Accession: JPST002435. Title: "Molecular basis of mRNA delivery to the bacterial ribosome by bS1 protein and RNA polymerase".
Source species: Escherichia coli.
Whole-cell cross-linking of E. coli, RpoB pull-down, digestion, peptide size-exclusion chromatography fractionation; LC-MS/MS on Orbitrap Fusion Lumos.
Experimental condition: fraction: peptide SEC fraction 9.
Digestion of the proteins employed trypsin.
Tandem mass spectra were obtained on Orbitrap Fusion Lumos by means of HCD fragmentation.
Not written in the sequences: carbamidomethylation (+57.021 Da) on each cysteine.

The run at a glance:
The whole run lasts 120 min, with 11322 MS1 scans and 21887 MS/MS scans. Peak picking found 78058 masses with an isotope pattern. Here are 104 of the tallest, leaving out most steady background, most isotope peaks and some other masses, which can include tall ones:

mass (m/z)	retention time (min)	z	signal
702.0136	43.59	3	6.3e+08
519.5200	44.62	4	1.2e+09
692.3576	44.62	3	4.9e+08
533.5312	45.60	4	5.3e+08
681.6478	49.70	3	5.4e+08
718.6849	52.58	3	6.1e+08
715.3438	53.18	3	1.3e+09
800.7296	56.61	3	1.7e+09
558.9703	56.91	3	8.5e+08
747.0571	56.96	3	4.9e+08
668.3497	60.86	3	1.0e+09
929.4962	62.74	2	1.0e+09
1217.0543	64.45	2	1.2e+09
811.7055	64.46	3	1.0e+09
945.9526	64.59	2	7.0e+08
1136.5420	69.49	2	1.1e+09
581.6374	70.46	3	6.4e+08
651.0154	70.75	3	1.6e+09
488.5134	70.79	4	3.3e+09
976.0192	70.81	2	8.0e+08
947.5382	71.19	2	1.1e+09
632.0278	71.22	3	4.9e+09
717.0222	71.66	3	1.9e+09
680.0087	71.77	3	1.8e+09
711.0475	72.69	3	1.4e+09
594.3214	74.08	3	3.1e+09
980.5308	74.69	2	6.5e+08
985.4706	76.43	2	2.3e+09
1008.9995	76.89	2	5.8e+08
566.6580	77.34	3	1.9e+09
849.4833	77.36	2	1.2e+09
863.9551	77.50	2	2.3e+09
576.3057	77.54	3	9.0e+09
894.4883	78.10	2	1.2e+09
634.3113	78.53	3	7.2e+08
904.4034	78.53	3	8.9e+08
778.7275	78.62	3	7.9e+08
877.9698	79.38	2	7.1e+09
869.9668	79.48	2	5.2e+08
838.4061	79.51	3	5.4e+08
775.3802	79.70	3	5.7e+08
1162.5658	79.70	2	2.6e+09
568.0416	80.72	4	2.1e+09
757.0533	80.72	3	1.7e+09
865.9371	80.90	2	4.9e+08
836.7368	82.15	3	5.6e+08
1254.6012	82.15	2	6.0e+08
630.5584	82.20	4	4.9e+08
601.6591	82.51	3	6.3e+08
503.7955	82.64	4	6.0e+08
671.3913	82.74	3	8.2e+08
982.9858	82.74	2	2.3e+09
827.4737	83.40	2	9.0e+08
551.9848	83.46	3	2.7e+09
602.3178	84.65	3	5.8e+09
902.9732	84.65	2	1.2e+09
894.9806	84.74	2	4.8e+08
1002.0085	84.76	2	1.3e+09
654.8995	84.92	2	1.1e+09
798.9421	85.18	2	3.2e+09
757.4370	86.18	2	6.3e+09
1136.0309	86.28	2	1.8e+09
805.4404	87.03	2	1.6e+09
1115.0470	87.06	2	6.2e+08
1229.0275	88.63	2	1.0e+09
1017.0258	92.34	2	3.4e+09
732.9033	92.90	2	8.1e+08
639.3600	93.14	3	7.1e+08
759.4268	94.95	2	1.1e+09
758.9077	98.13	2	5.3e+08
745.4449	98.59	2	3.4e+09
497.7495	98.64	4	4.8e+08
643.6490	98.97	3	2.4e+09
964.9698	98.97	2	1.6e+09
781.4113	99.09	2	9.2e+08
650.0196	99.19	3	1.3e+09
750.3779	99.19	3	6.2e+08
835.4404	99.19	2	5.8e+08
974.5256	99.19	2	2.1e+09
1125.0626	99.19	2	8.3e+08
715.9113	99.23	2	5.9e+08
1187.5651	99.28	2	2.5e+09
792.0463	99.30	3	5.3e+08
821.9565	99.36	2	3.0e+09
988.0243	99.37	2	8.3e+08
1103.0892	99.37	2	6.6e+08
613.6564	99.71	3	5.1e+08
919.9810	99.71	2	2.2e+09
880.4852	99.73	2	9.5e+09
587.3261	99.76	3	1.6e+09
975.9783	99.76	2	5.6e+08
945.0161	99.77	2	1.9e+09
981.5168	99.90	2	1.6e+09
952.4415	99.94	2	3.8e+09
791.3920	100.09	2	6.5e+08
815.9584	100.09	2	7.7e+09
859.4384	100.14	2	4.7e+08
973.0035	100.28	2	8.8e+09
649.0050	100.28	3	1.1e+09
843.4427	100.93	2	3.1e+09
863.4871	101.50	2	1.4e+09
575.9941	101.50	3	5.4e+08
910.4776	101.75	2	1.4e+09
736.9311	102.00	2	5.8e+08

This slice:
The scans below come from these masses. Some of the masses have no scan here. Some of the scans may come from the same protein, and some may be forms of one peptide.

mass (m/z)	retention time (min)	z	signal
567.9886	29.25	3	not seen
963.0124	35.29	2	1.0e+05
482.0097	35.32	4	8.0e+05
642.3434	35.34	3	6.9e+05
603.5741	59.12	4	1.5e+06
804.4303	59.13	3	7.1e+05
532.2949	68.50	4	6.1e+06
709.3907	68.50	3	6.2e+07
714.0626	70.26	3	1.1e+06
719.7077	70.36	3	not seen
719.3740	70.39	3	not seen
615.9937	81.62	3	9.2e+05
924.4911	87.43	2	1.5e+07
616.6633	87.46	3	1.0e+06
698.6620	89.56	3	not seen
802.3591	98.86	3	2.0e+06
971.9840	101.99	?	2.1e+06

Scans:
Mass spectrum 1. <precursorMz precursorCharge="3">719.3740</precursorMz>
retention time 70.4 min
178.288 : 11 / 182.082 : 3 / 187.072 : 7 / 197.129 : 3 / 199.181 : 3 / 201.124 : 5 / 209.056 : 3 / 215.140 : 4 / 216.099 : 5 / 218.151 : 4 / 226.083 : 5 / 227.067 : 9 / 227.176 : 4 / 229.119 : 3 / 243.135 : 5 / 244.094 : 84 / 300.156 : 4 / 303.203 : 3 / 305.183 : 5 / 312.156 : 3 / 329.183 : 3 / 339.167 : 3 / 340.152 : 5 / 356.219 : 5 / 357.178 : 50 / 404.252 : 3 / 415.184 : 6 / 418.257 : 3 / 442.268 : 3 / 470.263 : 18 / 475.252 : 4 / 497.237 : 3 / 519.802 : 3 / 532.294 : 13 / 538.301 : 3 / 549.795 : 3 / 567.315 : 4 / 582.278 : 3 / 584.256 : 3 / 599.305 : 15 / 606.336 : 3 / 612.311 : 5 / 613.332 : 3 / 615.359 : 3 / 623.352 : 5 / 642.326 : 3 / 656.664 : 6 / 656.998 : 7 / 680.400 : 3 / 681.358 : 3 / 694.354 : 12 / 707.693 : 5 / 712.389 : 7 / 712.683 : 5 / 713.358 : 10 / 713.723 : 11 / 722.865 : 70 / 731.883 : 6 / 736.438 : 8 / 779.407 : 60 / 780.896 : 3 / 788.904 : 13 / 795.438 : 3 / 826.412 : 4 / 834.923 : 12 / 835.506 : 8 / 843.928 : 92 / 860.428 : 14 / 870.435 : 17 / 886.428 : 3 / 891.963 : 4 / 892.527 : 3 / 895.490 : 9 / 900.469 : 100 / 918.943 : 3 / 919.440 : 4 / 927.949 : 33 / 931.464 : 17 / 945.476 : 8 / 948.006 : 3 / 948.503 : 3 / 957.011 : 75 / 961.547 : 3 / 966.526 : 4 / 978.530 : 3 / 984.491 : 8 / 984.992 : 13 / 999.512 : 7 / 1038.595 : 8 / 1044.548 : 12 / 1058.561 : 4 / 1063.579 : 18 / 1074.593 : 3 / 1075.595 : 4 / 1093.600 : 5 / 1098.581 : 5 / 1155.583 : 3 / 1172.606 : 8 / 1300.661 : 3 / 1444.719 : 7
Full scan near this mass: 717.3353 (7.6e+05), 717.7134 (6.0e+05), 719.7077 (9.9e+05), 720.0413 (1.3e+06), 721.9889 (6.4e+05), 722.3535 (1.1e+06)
Assignments: y2 +AK (218.15) | y4 +QE (475.25) | y5 +H (612.31) | y6 +T (713.36) | y7 +F (860.43) | y8 +A (931.46) | y9 +L (1044.55) | y10 +Q (1172.61) | y11 +Q (1300.66) | y12²⁺ +S (694.35) | y13 +G (1444.72) | y13²⁺ (722.87) | y14²⁺ +I (779.41) | y15²⁺ +E (843.93) | y16²⁺ +L (900.47) | y17²⁺ +L (957.01) | b2 +DQ (244.09) | b3 +L (357.18) | b4 +L (470.26) | b5 +E (599.31) | b6 +I (712.39) | y2-NH3 (201.12) | y10-NH3 (1155.58) | y11-NH3²⁺ (642.33) | y15-H2O²⁺ (834.92) | y16-NH3²⁺ (891.96) | y17-H2O²⁺ (948.01) | y17-NH3²⁺ (948.50) | b2-H2O (226.08) | b2-NH3 (227.07) | b3-H2O (339.17) | b3-NH3 (340.15) | b5-NH3 (582.28) | a2 (216.10) | a3 (329.18) | a4 (442.27) | LL-CO internal (199.18) | LE-CO internal (215.14) | LL internal (227.18) | LE internal (243.14) | LLE internal (356.22)
Potential peptides:
- DQLLEIGSQQLAFTHQEAK, probability 0.99
Probably mixed in: ADIDYNTSEAHTTYGVIGVK, 3+, precursor 718.69. Ions: b2 (187.07) | b3 (300.16) | y3 (303.20) | b4 (415.18) | y10 (1074.59)

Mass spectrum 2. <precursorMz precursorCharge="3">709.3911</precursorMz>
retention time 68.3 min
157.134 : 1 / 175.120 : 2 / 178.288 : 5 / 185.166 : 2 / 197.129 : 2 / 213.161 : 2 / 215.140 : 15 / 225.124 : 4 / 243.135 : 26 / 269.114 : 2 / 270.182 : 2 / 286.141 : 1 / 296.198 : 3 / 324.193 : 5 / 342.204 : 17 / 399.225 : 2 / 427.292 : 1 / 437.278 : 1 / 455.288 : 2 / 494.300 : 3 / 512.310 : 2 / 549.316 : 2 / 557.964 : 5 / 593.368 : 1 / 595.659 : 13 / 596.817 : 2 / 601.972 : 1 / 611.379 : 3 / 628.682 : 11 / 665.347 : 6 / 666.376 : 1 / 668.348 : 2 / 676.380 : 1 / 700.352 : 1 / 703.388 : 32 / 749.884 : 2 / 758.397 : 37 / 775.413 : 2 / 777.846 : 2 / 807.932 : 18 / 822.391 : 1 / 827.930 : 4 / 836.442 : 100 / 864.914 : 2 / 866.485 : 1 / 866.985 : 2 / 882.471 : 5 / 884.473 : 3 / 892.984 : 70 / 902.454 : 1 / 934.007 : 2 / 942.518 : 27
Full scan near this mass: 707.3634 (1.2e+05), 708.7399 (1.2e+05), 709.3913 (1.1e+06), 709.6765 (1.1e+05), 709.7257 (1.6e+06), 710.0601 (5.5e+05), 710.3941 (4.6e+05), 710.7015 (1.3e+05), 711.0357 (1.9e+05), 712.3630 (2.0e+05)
Assignments: y1 +R (175.12) | y4 +FIN (549.32) | y6 +PE (775.41) | y9²⁺ +NFR (596.82) | y10²⁺ +H (665.35) | y12²⁺ +VS (758.40) | y13²⁺ +V (807.93) | y14²⁺ +G (836.44) | y15²⁺ +L (892.98) | y15³⁺ (595.66) | y16²⁺ +V (942.52) | y16³⁺ (628.68) | y17³⁺ +L (666.38) | b2 +EL (243.14) | b3 +V (342.20) | b4 +L (455.29) | b5 +G (512.31) | b6 +V (611.38) | b12²⁺ (676.38) | y11-NH3²⁺ (700.35) | y12-NH3²⁺ (749.88) | y14-NH3²⁺ (827.93) | y15-NH3²⁺ (884.47) | y16-NH3²⁺ (934.01) | b2-H2O (225.12) | b3-H2O (324.19) | b4-H2O (437.28) | b5-H2O (494.30) | b6-H2O (593.37) | a2 (215.14) | a4 (427.29) | precursor-H2O³⁺ (703.39) | LV-CO internal (185.17) | LV internal (213.16) | VLG internal (270.18)
Potential peptides:
- ELVLGVVSHNFRPEFINR, probability 0.99

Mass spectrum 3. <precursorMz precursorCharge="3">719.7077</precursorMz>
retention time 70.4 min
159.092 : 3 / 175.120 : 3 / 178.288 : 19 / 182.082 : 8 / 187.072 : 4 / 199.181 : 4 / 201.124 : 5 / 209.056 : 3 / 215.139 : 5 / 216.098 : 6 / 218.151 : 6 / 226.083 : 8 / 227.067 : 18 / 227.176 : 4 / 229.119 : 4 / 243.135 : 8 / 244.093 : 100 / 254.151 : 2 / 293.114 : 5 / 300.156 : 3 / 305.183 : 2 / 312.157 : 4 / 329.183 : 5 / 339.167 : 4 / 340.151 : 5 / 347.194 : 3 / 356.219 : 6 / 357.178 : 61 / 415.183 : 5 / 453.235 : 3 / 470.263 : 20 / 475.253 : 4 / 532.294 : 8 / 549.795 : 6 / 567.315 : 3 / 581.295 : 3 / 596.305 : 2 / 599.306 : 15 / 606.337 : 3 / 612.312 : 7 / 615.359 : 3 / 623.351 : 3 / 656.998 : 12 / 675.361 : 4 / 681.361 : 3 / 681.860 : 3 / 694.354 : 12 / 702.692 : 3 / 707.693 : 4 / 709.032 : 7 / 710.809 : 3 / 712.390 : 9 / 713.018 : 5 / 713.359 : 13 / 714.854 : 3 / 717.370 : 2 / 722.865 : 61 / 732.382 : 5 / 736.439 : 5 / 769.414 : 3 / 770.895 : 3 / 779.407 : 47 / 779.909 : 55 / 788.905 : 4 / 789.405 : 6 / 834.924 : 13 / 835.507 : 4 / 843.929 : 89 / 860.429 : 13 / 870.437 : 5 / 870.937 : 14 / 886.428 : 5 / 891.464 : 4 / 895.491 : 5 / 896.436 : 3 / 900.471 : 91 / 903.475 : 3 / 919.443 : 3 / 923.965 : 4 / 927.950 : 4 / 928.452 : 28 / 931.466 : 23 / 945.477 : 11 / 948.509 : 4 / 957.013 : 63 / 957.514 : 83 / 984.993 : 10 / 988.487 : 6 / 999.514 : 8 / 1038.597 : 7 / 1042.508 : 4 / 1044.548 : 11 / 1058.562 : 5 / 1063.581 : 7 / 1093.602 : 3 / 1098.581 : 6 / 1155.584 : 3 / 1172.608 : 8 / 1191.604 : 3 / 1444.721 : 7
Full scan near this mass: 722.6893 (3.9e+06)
Assignments: y2 +AK (218.15) | y3 +E (347.19) | y4 +Q (475.25) | y5 +H (612.31) | y6 +T (713.36) | y7 +F (860.43) | y8 +A (931.47) | y9 +L (1044.55) | y10 +Q (1172.61) | y12²⁺ +SQ (694.35) | y13 +G (1444.72) | y13²⁺ (722.87) | y14²⁺ +I (779.41) | y15²⁺ +E (843.93) | y16²⁺ +L (900.47) | y17²⁺ +L (957.01) | b2 +DQ (244.09) | b3 +L (357.18) | b4 +L (470.26) | b5 +E (599.31) | b6 +I (712.39) | b7 +G (769.41) | y2-NH3 (201.12) | y10-NH3 (1155.58) | y14-NH3²⁺ (770.90) | y15-H2O²⁺ (834.92) | y16-H2O²⁺ (891.46) | b2-H2O (226.08) | b2-NH3 (227.07) | b3-H2O (339.17) | b3-NH3 (340.15) | b4-NH3 (453.24) | b5-H2O (581.30) | a2 (216.10) | a3 (329.18) | LL-CO internal (199.18) | LE-CO internal (215.14) | LL internal (227.18) | LE internal (243.14) | EIG internal (300.16) | LLE internal (356.22) | y14²⁺ iso1 (779.91) | y17²⁺ iso1 (957.51)
Potential peptides:
- DQLLEIGSQQLAFTHQEAK with an M+1 precursor, probability 0.99

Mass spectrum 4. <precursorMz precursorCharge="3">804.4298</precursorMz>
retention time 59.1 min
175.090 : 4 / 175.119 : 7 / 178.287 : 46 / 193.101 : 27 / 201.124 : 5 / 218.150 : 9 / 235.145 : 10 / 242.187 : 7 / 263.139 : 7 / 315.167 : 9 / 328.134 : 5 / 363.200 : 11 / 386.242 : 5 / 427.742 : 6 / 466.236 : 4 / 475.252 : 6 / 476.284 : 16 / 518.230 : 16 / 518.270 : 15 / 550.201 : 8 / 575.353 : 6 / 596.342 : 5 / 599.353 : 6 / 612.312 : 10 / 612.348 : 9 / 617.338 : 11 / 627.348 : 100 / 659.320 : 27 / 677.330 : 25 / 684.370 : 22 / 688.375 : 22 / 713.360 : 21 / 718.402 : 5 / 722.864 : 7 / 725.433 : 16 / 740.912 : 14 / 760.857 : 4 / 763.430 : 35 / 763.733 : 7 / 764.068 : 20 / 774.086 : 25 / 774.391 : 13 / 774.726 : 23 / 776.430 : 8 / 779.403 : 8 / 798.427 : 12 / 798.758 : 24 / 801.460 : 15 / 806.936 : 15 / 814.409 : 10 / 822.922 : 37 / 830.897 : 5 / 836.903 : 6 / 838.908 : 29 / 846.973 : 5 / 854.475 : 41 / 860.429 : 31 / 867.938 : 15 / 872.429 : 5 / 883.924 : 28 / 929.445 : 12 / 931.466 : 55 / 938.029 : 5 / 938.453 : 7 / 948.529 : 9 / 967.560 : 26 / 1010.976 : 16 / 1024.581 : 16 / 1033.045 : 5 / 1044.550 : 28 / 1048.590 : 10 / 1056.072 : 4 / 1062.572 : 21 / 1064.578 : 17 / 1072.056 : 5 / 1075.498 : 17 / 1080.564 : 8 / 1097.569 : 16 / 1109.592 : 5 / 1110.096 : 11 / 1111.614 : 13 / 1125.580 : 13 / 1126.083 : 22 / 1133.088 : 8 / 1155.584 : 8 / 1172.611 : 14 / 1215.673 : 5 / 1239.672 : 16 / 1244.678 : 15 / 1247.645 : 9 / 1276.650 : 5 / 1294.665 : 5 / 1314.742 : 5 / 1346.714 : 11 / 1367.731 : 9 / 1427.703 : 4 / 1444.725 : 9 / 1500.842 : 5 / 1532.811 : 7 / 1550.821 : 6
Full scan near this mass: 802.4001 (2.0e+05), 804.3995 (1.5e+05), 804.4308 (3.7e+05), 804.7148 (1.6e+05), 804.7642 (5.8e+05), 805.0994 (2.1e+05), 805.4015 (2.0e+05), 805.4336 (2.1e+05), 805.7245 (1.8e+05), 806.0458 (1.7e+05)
Relative to scan 1, this peptide measures about 255.17 Da heavier. Shared peaks include that scan's y6, y7, y8, y9, y10, y13, y13²⁺ and y14²⁺. Moved by the same mass: scan 1's b3 to 612.35 (b5 here), b4 to 725.43 (b6 here), b5 to 854.48 (b7 here), b6 to 967.56 (b8 here).
Assignments: y2 +AK (218.15) | y4 +QE (475.25) | y5 +H (612.31) | y6 +T (713.36) | y7 +F (860.43) | y8 +A (931.47) | y8²⁺ (466.24) | y9 +L (1044.55) | y10 +Q (1172.61) | y13 +GSQ (1444.73) | y13²⁺ (722.86) | y14²⁺ +I (779.40) | b5 (612.35) | b6 +L (725.43) | b7 +E (854.48) | b7²⁺ (427.74) | b8 +I (967.56) | b9 +G (1024.58) | b10 +S (1111.61) | b11 +Q (1239.67) | b12 +Q (1367.73) | b12²⁺ (684.37) | b13²⁺ +L (740.91) | b14²⁺ +A (776.43) | b18²⁺ (1033.05) | b19²⁺ +E (1097.57) | b20²⁺ +A (1133.09) | y2-NH3 (201.12) | y10-NH3 (1155.58) | y13-NH3 (1427.70) | precursor-H2O³⁺ (798.43) | precursor-NH3³⁺ (798.76)
Potential peptides:
- VRDQLLEIGSQQLAFTHQEAK, probability 0.99

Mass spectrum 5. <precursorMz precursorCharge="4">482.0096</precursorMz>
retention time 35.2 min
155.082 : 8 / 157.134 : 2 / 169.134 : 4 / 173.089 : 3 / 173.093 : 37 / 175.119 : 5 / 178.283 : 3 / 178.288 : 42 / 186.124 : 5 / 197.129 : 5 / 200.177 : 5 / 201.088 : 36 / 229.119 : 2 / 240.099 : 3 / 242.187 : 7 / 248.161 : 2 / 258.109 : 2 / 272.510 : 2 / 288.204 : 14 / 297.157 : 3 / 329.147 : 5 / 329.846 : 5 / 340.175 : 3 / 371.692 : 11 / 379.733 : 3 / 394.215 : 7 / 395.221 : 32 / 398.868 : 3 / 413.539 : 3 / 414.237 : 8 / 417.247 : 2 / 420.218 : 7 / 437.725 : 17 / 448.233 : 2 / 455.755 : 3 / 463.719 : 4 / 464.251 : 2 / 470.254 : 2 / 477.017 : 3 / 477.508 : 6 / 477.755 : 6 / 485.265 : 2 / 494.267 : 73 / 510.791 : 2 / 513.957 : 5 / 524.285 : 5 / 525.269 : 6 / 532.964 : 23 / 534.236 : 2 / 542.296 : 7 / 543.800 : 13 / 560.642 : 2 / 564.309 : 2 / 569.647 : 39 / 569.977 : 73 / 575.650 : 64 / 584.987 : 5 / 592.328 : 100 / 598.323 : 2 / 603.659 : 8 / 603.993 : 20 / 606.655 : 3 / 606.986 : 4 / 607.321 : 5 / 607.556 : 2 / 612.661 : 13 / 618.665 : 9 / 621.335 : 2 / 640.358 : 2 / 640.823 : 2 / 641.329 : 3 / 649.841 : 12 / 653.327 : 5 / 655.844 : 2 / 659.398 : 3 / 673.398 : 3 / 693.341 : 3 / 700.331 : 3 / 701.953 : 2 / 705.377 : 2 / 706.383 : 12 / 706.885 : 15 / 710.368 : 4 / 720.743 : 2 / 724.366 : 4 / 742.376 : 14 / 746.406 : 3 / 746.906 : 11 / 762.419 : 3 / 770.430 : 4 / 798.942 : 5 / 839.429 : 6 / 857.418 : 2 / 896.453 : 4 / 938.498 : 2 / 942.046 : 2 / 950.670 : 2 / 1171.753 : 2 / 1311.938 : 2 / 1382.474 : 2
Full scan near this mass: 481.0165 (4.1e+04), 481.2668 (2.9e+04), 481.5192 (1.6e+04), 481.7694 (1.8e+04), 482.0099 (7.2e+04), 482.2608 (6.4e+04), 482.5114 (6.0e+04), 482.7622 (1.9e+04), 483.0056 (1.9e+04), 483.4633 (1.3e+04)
Assignments: y1 +R (175.12) | y2 +I (288.20) | y3 +E (417.25) | y7²⁺ (437.73) | y8²⁺ +I (494.27) | y8³⁺ (329.85) | y9²⁺ +V (543.80) | y10²⁺ +P (592.33) | y10³⁺ (395.22) | y11²⁺ +D (649.84) | y12²⁺ +L (706.38) | y13²⁺ +K (770.43) | y13³⁺ (513.96) | y14²⁺ +G (798.94) | y14³⁺ (532.96) | y15³⁺ +Q (575.65) | y16³⁺ +E (618.67) | y16⁴⁺ (464.25) | b2 +AE (201.09) | b3 +Q (329.15) | b7 (742.38) | b7²⁺ (371.69) | b8 +P (839.43) | b8²⁺ (420.22) | b9 +V (938.50) | y7-NH3 (857.42) | y8-H2O²⁺ (485.27) | y11-NH3²⁺ (641.33) | b7-H2O (724.37) | a2 (173.09) | precursor-H2O⁴⁺ (477.51) | precursor-NH3⁴⁺ (477.76) | PV-CO internal (169.13) | GK internal (186.12) | PV internal (197.13) | LD internal (229.12) | EQ-H2O internal (240.10) | KL internal (242.19) | EQ internal (258.11) | GKLD internal (414.24) | y12²⁺ iso1 (706.89)
Potential peptides:
- AEQGKLDPVIGRDEEIR, probability 0.99

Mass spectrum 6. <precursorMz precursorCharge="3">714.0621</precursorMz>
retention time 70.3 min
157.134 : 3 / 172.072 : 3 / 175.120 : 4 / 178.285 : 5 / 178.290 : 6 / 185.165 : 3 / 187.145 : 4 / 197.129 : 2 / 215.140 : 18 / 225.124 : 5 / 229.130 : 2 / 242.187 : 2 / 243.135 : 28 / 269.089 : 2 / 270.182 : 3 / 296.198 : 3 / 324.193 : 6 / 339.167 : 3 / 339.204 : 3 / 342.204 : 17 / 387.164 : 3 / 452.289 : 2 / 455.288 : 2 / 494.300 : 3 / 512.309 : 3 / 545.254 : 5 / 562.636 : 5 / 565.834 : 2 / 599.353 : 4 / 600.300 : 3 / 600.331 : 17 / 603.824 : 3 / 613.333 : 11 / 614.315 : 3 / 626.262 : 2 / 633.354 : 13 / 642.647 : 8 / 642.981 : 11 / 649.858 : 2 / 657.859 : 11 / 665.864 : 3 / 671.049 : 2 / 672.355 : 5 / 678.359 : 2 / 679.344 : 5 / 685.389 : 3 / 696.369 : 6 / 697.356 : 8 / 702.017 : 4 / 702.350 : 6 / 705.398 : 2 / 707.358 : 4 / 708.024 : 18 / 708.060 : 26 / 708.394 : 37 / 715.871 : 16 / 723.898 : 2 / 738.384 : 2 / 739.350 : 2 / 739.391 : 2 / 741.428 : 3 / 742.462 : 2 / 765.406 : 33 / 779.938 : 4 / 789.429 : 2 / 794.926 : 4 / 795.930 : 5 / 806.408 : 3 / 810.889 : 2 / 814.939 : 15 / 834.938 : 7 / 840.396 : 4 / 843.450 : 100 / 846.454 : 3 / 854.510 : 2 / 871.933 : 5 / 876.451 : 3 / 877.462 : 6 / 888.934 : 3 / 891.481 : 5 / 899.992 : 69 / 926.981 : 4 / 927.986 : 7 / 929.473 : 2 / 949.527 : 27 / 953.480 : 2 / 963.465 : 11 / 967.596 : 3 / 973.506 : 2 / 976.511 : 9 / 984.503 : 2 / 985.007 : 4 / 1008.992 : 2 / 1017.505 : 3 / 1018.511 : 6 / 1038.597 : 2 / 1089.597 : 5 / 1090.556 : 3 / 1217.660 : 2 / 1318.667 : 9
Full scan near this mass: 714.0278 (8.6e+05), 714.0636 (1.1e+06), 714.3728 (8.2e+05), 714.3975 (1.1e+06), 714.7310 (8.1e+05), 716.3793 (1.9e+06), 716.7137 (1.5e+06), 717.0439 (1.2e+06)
Assignments: none made
Potential peptides: unknown

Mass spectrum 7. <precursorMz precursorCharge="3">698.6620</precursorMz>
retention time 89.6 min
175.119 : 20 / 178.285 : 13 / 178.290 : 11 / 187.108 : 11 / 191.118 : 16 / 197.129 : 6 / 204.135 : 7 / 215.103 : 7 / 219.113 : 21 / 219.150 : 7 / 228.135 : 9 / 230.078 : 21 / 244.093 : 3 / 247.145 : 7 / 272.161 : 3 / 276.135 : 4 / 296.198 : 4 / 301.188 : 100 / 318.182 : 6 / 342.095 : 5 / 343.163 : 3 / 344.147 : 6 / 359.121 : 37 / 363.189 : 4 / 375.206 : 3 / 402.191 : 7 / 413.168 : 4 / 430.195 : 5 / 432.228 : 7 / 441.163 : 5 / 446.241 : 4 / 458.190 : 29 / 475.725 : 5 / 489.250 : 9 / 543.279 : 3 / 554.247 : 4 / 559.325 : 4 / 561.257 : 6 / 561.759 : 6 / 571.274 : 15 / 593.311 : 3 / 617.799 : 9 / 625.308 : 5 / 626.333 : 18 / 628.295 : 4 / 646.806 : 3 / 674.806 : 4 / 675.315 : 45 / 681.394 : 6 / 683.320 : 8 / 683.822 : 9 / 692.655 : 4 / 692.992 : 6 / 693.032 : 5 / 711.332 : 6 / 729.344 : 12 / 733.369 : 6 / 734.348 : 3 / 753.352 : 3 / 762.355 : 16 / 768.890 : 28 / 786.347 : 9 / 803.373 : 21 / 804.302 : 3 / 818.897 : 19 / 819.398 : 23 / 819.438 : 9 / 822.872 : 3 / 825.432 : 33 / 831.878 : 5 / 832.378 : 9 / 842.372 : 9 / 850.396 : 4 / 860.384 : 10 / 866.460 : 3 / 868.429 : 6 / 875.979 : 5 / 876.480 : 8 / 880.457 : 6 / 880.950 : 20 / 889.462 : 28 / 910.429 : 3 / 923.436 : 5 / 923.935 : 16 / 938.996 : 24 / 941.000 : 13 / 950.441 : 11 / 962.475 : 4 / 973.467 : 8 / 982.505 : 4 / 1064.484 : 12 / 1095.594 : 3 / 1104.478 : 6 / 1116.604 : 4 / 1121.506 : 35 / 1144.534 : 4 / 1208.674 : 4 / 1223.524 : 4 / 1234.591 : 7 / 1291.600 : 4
Assignments: y2 +GK (204.14) | y3 +P (301.19) | y4 +M (432.23) | y5 +G (489.25) | y7 +GE (675.32) | y8 +Q (803.37) | y8²⁺ (402.19) | y9 +F (950.44) | y9²⁺ (475.73) | y10 +N (1064.48) | y11 +G (1121.51) | y11²⁺ (561.26) | y12 +I (1234.59) | y12²⁺ (617.80) | y13²⁺ +M (683.32) | y15²⁺ +GT (762.36) | y16²⁺ +L (818.90) | y17²⁺ +V (868.43) | b2 +DN (230.08) | b3 +E (359.12) | b4 +V (458.19) | b5 +L (571.27) | b6 +G (628.30) | b7 +T (729.34) | b8 +M (860.38) | b9 +I (973.47) | b11 +GN (1144.53) | b12 +F (1291.60) | y2-NH3 (187.11) | y8-NH3 (786.35) | y11-NH3 (1104.48) | y13-NH3²⁺ (674.81) | y15-H2O²⁺ (753.35) | b3-NH3 (342.10) | b4-NH3 (441.16) | b5-NH3 (554.25) | b7-H2O (711.33) | b8-H2O (842.37) | a4 (430.20) | a5 (543.28) | precursor-H2O³⁺ (692.66) | precursor-NH3³⁺ (692.99) | NE internal (244.09) | LGT internal (272.16) | FQ internal (276.14) | NEV internal (343.16) | y11²⁺ iso1 (561.76) | y13²⁺ iso1 (683.82) | y16²⁺ iso1 (819.40)
Potential peptides:
- DNEVLGTMIGNFQGEGMPGK, probability 0.99
Probably mixed in: AFVQLADFSHINYIITDK, 3+, precursor 699.04. Ions: b2 (219.11) | b3 (318.18) | y3 (363.19) | b4 (446.24) | b5 (559.33) | y7 (866.46) | y9 (1116.60)

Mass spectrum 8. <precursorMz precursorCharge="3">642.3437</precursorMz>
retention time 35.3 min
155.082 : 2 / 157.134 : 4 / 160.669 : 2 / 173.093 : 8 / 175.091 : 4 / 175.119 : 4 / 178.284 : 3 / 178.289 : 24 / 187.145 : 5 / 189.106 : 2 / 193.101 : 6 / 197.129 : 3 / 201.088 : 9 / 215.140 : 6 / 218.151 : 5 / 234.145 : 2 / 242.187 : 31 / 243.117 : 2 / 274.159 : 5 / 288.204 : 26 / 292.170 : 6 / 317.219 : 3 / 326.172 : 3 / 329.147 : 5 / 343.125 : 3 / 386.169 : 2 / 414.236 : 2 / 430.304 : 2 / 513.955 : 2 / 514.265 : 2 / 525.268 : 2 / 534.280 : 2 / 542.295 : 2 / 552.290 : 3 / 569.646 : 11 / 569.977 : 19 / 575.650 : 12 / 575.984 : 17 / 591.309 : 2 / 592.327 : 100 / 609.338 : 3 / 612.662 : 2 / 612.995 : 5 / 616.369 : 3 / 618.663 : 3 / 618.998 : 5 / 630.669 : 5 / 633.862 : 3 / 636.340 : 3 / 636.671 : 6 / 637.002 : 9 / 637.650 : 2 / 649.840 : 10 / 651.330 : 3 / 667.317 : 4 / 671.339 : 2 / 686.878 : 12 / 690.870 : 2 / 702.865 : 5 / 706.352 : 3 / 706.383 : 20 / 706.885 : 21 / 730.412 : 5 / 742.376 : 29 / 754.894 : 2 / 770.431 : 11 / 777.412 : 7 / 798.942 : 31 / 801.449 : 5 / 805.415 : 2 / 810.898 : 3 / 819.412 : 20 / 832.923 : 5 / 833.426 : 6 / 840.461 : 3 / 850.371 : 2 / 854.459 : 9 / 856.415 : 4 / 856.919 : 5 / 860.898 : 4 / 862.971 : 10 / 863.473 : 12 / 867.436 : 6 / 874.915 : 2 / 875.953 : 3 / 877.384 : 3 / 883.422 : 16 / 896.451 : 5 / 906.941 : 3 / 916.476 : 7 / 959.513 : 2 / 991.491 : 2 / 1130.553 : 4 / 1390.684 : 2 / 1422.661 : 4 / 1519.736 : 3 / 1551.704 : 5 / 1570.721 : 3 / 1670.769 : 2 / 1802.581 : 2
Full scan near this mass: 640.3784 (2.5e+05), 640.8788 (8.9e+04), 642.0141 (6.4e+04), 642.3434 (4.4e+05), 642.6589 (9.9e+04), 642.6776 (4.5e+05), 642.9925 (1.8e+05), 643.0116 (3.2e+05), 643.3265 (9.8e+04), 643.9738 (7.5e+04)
The same neutral mass as scan 5, in a different charge state and at about the same time. Recurring here: scan 5's y2, y10²⁺, y11²⁺, y12²⁺, y13²⁺, y14²⁺, y15³⁺ and y16³⁺.
Assignments: y1 +R (175.12) | y2 +I (288.20) | y10²⁺ (592.33) | y11²⁺ +D (649.84) | y12²⁺ +L (706.38) | y13²⁺ +K (770.43) | y14²⁺ +G (798.94) | y15²⁺ +Q (862.97) | y15³⁺ (575.65) | y16³⁺ +E (618.66) | b2 +AE (201.09) | b3 +Q (329.15) | b4 +G (386.17) | b5 +K (514.27) | b7 +LD (742.38) | b14²⁺ (754.89) | b15²⁺ +E (819.41) | b16²⁺ +I (875.95) | y15-NH3²⁺ (854.46) | b6-H2O (609.34) | b15-NH3²⁺ (810.90) | b16-NH3²⁺ (867.44) | a2 (173.09) | precursor-H2O³⁺ (636.34) | precursor-NH3³⁺ (636.67) | PV internal (197.13) | KL internal (242.19) | LDP internal (326.17) | GKLD internal (414.24) | y15³⁺ iso1 (575.98) | y16³⁺ iso1 (619.00) | precursor-NH3³⁺ iso1 (637.00) | y12²⁺ iso1 (706.89) | y15²⁺ iso1 (863.47)
Potential peptides:
- AEQGKLDPVIGRDEEIR, probability 0.99

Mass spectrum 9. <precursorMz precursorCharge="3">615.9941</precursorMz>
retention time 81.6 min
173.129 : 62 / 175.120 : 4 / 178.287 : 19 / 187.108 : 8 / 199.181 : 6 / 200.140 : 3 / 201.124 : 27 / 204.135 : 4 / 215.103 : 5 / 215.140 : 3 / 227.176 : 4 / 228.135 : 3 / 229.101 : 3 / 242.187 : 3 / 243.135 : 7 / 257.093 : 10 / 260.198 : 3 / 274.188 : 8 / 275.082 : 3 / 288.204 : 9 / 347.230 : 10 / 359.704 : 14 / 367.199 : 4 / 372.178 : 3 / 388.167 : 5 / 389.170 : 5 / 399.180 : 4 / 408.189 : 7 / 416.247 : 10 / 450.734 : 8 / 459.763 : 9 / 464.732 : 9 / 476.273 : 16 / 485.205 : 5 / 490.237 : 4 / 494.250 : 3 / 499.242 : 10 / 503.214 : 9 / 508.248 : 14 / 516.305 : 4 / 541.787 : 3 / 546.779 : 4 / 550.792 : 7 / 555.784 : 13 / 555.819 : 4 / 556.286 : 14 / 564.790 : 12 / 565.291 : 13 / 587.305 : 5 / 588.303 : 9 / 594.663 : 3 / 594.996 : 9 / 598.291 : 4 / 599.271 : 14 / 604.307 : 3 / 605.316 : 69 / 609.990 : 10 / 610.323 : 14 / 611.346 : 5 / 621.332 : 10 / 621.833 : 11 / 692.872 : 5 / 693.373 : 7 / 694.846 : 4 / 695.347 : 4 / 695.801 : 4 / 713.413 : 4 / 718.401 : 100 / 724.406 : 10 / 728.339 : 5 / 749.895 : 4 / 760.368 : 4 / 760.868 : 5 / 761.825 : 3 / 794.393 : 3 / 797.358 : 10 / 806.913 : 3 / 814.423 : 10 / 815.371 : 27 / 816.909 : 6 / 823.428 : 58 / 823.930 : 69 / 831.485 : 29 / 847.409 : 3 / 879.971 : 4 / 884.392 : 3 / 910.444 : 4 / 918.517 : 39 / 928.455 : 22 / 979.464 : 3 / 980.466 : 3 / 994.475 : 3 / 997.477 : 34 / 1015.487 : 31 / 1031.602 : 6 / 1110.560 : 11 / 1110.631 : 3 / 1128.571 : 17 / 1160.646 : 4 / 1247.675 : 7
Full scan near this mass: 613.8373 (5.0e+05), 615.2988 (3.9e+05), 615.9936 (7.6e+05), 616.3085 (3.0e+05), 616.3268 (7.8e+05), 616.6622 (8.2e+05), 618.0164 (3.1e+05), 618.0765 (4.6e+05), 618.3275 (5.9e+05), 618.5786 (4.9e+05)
Assignments: y2 +LK (260.20) | y3 +S (347.23) | y4 +E (476.27) | y5 +E (605.32) | y6 +L (718.40) | y6²⁺ (359.70) | y7 +L (831.49) | y7²⁺ (416.25) | y8 +S (918.52) | y8²⁺ (459.76) | y9 +L (1031.60) | y9²⁺ (516.31) | y10 +E (1160.65) | y11 +S (1247.68) | y12²⁺ +H (692.87) | y13²⁺ +N (749.90) | y14²⁺ +F (823.43) | y15²⁺ +L (879.97) | b2 +SL (201.12) | b7 (815.37) | b7²⁺ (408.19) | b8 +L (928.46) | b8²⁺ (464.73) | b9 +S (1015.49) | b9²⁺ (508.25) | b10 +L (1128.57) | b10²⁺ (564.79) | b11²⁺ +L (621.33) | y2-H2O (242.19) | y5-H2O (587.31) | y14-H2O²⁺ (814.42) | b7-H2O (797.36) | b7-H2O²⁺ (399.18) | b8-H2O (910.44) | b9-H2O (997.48) | b9-H2O²⁺ (499.24) | b10-H2O (1110.56) | b10-H2O²⁺ (555.78) | a2 (173.13) | precursor-H2O³⁺ (609.99) | precursor-NH3³⁺ (610.32) | LL-CO internal (199.18) | EL-CO internal (215.14) | LL internal (227.18) | EL internal (243.14) | LEE internal (372.18) | b10-H2O²⁺ iso1 (556.29) | b10²⁺ iso1 (565.29) | b11²⁺ iso1 (621.83) | y12²⁺ iso1 (693.37) | y14²⁺ iso1 (823.93)
Potential peptides:
- SLFNHSELSLLEESLK, probability 0.99

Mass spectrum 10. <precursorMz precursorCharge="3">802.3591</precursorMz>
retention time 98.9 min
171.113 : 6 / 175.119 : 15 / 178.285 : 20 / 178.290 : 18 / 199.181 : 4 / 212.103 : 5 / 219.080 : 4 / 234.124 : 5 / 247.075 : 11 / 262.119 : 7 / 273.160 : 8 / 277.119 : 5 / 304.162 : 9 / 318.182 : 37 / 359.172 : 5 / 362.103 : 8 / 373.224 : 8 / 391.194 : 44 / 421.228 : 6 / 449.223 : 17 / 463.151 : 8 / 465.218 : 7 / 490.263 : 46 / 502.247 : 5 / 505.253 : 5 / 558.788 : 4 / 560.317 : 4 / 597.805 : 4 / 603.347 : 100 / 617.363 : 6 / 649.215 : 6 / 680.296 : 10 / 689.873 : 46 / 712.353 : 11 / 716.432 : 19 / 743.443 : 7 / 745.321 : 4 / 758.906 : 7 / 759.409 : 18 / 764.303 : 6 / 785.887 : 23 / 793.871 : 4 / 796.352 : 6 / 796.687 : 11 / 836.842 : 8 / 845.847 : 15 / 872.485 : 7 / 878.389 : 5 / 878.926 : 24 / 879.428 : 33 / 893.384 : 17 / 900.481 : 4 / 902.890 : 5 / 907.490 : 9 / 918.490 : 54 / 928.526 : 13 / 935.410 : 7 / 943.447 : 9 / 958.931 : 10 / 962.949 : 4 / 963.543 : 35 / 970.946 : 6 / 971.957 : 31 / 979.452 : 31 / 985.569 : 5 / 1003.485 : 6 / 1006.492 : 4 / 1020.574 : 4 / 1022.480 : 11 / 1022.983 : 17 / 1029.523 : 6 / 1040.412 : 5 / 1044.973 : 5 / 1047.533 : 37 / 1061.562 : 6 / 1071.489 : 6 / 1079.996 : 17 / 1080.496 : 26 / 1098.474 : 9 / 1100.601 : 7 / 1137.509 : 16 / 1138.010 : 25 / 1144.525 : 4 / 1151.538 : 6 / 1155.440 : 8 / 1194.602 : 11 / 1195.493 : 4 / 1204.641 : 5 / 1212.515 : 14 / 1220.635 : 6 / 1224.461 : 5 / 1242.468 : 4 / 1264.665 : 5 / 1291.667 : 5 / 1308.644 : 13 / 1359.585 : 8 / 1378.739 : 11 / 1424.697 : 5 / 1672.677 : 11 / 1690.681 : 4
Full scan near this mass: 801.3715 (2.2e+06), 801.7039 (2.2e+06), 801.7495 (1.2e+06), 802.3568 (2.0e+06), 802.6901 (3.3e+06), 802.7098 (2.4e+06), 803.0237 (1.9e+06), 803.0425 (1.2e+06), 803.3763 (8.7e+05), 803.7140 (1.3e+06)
Assignments: y1 +R (175.12) | y8 (963.54) | y9 +H (1100.60) | y11²⁺ +CY (712.35) | y12²⁺ +F (785.89) | y13²⁺ +W (878.93) | y14²⁺ +E (943.45) | y15²⁺ +G (971.96) | y16²⁺ +T (1022.48) | y17²⁺ +D (1080.00) | y18²⁺ +D (1137.51) | b2 +MD (247.08) | b3 +D (362.10) | b4 +T (463.15) | b6 +GE (649.22) | y15-H2O²⁺ (962.95) | y17-NH3²⁺ (1071.49) | a2 (219.08) | precursor-H2O³⁺ (796.35) | precursor-NH3³⁺ (796.69) | LFG internal (318.18) | y13²⁺ iso1 (879.43) | y16²⁺ iso1 (1022.98) | y17²⁺ iso1 (1080.50) | y18²⁺ iso1 (1138.01)
Potential peptides:
- MDDTGEWFCYHPLFGNFLR, probability 0.99

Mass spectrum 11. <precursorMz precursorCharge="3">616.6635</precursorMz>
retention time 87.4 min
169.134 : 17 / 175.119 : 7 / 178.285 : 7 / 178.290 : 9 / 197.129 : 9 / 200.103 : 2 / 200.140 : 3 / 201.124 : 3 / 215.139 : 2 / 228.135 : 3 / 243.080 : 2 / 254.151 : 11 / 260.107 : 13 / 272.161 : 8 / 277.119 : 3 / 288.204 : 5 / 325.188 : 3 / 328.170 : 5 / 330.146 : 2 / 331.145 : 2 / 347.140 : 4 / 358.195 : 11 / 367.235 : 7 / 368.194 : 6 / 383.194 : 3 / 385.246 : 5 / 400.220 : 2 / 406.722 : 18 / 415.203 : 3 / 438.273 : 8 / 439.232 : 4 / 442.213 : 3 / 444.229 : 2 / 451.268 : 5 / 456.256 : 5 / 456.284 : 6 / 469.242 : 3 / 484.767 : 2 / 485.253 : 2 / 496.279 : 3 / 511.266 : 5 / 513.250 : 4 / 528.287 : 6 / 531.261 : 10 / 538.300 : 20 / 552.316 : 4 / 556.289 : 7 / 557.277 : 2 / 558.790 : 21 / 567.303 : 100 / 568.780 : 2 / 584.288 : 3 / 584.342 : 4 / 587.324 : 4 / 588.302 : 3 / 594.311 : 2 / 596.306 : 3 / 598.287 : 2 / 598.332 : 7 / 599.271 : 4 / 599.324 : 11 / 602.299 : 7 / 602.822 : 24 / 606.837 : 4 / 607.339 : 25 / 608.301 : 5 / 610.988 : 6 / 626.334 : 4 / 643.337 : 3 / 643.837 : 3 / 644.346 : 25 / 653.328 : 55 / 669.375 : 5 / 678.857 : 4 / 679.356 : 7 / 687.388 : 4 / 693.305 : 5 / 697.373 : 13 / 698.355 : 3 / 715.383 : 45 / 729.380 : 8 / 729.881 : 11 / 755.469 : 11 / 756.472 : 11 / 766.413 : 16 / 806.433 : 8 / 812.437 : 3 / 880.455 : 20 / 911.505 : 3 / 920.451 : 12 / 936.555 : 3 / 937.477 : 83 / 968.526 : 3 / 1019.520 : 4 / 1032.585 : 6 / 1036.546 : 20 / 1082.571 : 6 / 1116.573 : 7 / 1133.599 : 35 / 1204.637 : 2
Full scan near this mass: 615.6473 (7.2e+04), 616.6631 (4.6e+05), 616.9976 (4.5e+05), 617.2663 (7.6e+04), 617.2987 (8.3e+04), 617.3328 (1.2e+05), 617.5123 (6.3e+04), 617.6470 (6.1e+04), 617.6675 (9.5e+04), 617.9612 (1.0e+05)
Assignments: y1 +R (175.12) | y2 +I (288.20) | y3 +Y (451.27) | y4 +S (538.30) | y5 +D (653.33) | y6 +L (766.41) | y7 +N (880.46) | y8 +G (937.48) | y8²⁺ (469.24) | y9 +V (1036.55) | y10 +P (1133.60) | y10²⁺ (567.30) | y11 +A (1204.64) | y11²⁺ (602.82) | b2 +MQ (260.11) | b3 +S (347.14) | b5 +LA (531.26) | b6 +L (644.35) | b7 +A (715.38) | b8 +P (812.44) | b9 +V (911.51) | b10 +G (968.53) | b11 +N (1082.57) | y8-NH3 (920.45) | y9-NH3 (1019.52) | y10-NH3 (1116.57) | y10-NH3²⁺ (558.79) | y11-NH3²⁺ (594.31) | b2-NH3 (243.08) | b4-H2O (442.21) | b5-H2O (513.25) | b6-H2O (626.33) | b7-H2O (697.37) | b7-NH3 (698.36) | a7 (687.39) | precursor-NH3³⁺ (610.99) | PV-CO internal (169.13) | PV internal (197.13) | NL-CO internal (200.14) | SL internal (201.12) | NL internal (228.14) | PVG internal (254.15) | SLA internal (272.16) | APVG internal (325.19) | PVGN internal (368.19) | SLAL internal (385.25) | QSLA internal (400.22) | PVGNLD internal (596.31)
Potential peptides:
- MQSLALAPVGNLDSYIR, probability 0.99

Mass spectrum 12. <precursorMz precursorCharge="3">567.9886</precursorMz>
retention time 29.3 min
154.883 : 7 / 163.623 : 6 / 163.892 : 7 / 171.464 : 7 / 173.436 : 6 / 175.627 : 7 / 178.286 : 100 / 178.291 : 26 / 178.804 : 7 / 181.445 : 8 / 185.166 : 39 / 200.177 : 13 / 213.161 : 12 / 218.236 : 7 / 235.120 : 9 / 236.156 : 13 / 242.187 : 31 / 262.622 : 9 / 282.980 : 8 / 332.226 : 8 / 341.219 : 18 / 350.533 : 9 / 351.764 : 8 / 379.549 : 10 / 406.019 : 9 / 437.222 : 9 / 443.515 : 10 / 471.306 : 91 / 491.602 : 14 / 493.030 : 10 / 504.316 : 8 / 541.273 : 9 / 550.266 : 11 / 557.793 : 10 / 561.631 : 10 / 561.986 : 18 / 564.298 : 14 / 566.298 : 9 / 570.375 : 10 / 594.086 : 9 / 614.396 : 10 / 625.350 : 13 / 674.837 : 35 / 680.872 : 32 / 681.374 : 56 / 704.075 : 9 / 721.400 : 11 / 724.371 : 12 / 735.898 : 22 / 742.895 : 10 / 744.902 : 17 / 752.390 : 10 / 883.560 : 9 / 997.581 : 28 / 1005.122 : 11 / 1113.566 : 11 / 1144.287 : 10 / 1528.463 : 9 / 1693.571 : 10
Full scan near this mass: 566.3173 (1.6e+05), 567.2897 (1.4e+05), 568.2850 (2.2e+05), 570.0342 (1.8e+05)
Assignments: none made
Potential peptides: unknown

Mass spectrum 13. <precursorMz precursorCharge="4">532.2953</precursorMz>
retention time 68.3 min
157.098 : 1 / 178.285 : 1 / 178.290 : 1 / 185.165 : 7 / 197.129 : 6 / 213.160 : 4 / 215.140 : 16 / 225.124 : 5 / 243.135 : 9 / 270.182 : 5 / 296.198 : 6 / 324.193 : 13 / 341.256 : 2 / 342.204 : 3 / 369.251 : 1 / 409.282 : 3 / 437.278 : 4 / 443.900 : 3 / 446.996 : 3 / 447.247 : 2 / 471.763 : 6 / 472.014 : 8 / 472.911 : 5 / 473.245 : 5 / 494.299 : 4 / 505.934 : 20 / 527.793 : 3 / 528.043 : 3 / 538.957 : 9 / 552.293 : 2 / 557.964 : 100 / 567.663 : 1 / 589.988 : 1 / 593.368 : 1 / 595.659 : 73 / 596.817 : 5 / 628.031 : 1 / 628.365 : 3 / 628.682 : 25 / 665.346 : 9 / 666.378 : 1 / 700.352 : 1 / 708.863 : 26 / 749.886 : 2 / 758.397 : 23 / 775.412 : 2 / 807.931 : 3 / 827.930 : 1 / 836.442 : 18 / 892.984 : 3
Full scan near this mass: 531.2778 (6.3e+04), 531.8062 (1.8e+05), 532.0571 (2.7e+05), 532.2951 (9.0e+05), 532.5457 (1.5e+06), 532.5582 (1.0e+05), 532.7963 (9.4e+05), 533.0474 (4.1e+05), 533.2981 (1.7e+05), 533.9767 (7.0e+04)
Same neutral mass as scan 2, in a different charge state and at about the same time. Recurring here: scan 2's y10²⁺, y12²⁺, y13²⁺, y14²⁺, y15²⁺, y15³⁺, y16³⁺ and y17³⁺.
Assignments: y6 (775.41) | y9²⁺ +NFR (596.82) | y10²⁺ +H (665.35) | y10³⁺ (443.90) | y11²⁺ +S (708.86) | y11³⁺ (472.91) | y12²⁺ +V (758.40) | y12³⁺ (505.93) | y13²⁺ +V (807.93) | y13³⁺ (538.96) | y14²⁺ +G (836.44) | y14³⁺ (557.96) | y15²⁺ +L (892.98) | y15³⁺ (595.66) | y15⁴⁺ (447.00) | y16³⁺ +V (628.68) | y16⁴⁺ (471.76) | y17³⁺ +L (666.38) | b2 +EL (243.14) | b3 +V (342.20) | y11-NH3²⁺ (700.35) | y12-NH3²⁺ (749.89) | y14-NH3²⁺ (827.93) | b2-H2O (225.12) | b3-H2O (324.19) | b4-H2O (437.28) | b5-H2O (494.30) | b6-H2O (593.37) | a2 (215.14) | precursor-H2O⁴⁺ (527.79) | precursor-NH3⁴⁺ (528.04) | GV internal (157.10) | LV-CO internal (185.17) | LV internal (213.16) | VLG internal (270.18) | VLGV internal (369.25) | y15⁴⁺ iso1 (447.25) | y16⁴⁺ iso1 (472.01) | y11³⁺ iso1 (473.25)
Potential peptides:
- ELVLGVVSHNFRPEFINR, probability 0.99

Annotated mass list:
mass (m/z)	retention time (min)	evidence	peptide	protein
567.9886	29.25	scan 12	unknown	-
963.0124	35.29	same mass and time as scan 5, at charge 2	AEQGKLDPVIGRDEEIR	clpB
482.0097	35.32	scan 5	AEQGKLDPVIGRDEEIR	clpB
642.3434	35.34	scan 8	AEQGKLDPVIGRDEEIR	clpB
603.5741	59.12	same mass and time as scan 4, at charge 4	VRDQLLEIGSQQLAFTHQEAK	malT
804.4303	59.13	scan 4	VRDQLLEIGSQQLAFTHQEAK	malT
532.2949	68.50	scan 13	ELVLGVVSHNFRPEFINR	clpB
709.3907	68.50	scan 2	ELVLGVVSHNFRPEFINR	clpB
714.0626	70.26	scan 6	unknown	-
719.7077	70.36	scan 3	DQLLEIGSQQLAFTHQEAK with an M+1 precursor	malT
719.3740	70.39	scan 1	DQLLEIGSQQLAFTHQEAK	malT
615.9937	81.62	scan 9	SLFNHSELSLLEESLK	malT
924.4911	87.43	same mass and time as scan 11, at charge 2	MQSLALAPVGNLDSYIR	rpoH
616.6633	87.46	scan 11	MQSLALAPVGNLDSYIR	rpoH
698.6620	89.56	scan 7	DNEVLGTMIGNFQGEGMPGK	uxaC
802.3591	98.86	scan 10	MDDTGEWFCYHPLFGNFLR	malT
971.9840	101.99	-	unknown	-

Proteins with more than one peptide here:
- Scans 1, 3, 4, 9 and 10: 4 peptides of HTH-type transcriptional regulator MalT (malT, Q8X701). These scans cover residues 172-192, 311-329 and 383-398 of its 901 residues.
- Scans 2, 5, 8 and 13: 2 peptides of Chaperone protein ClpB (clpB, P63285). These scans cover residues 172-188 and 739-756 of its 857 residues.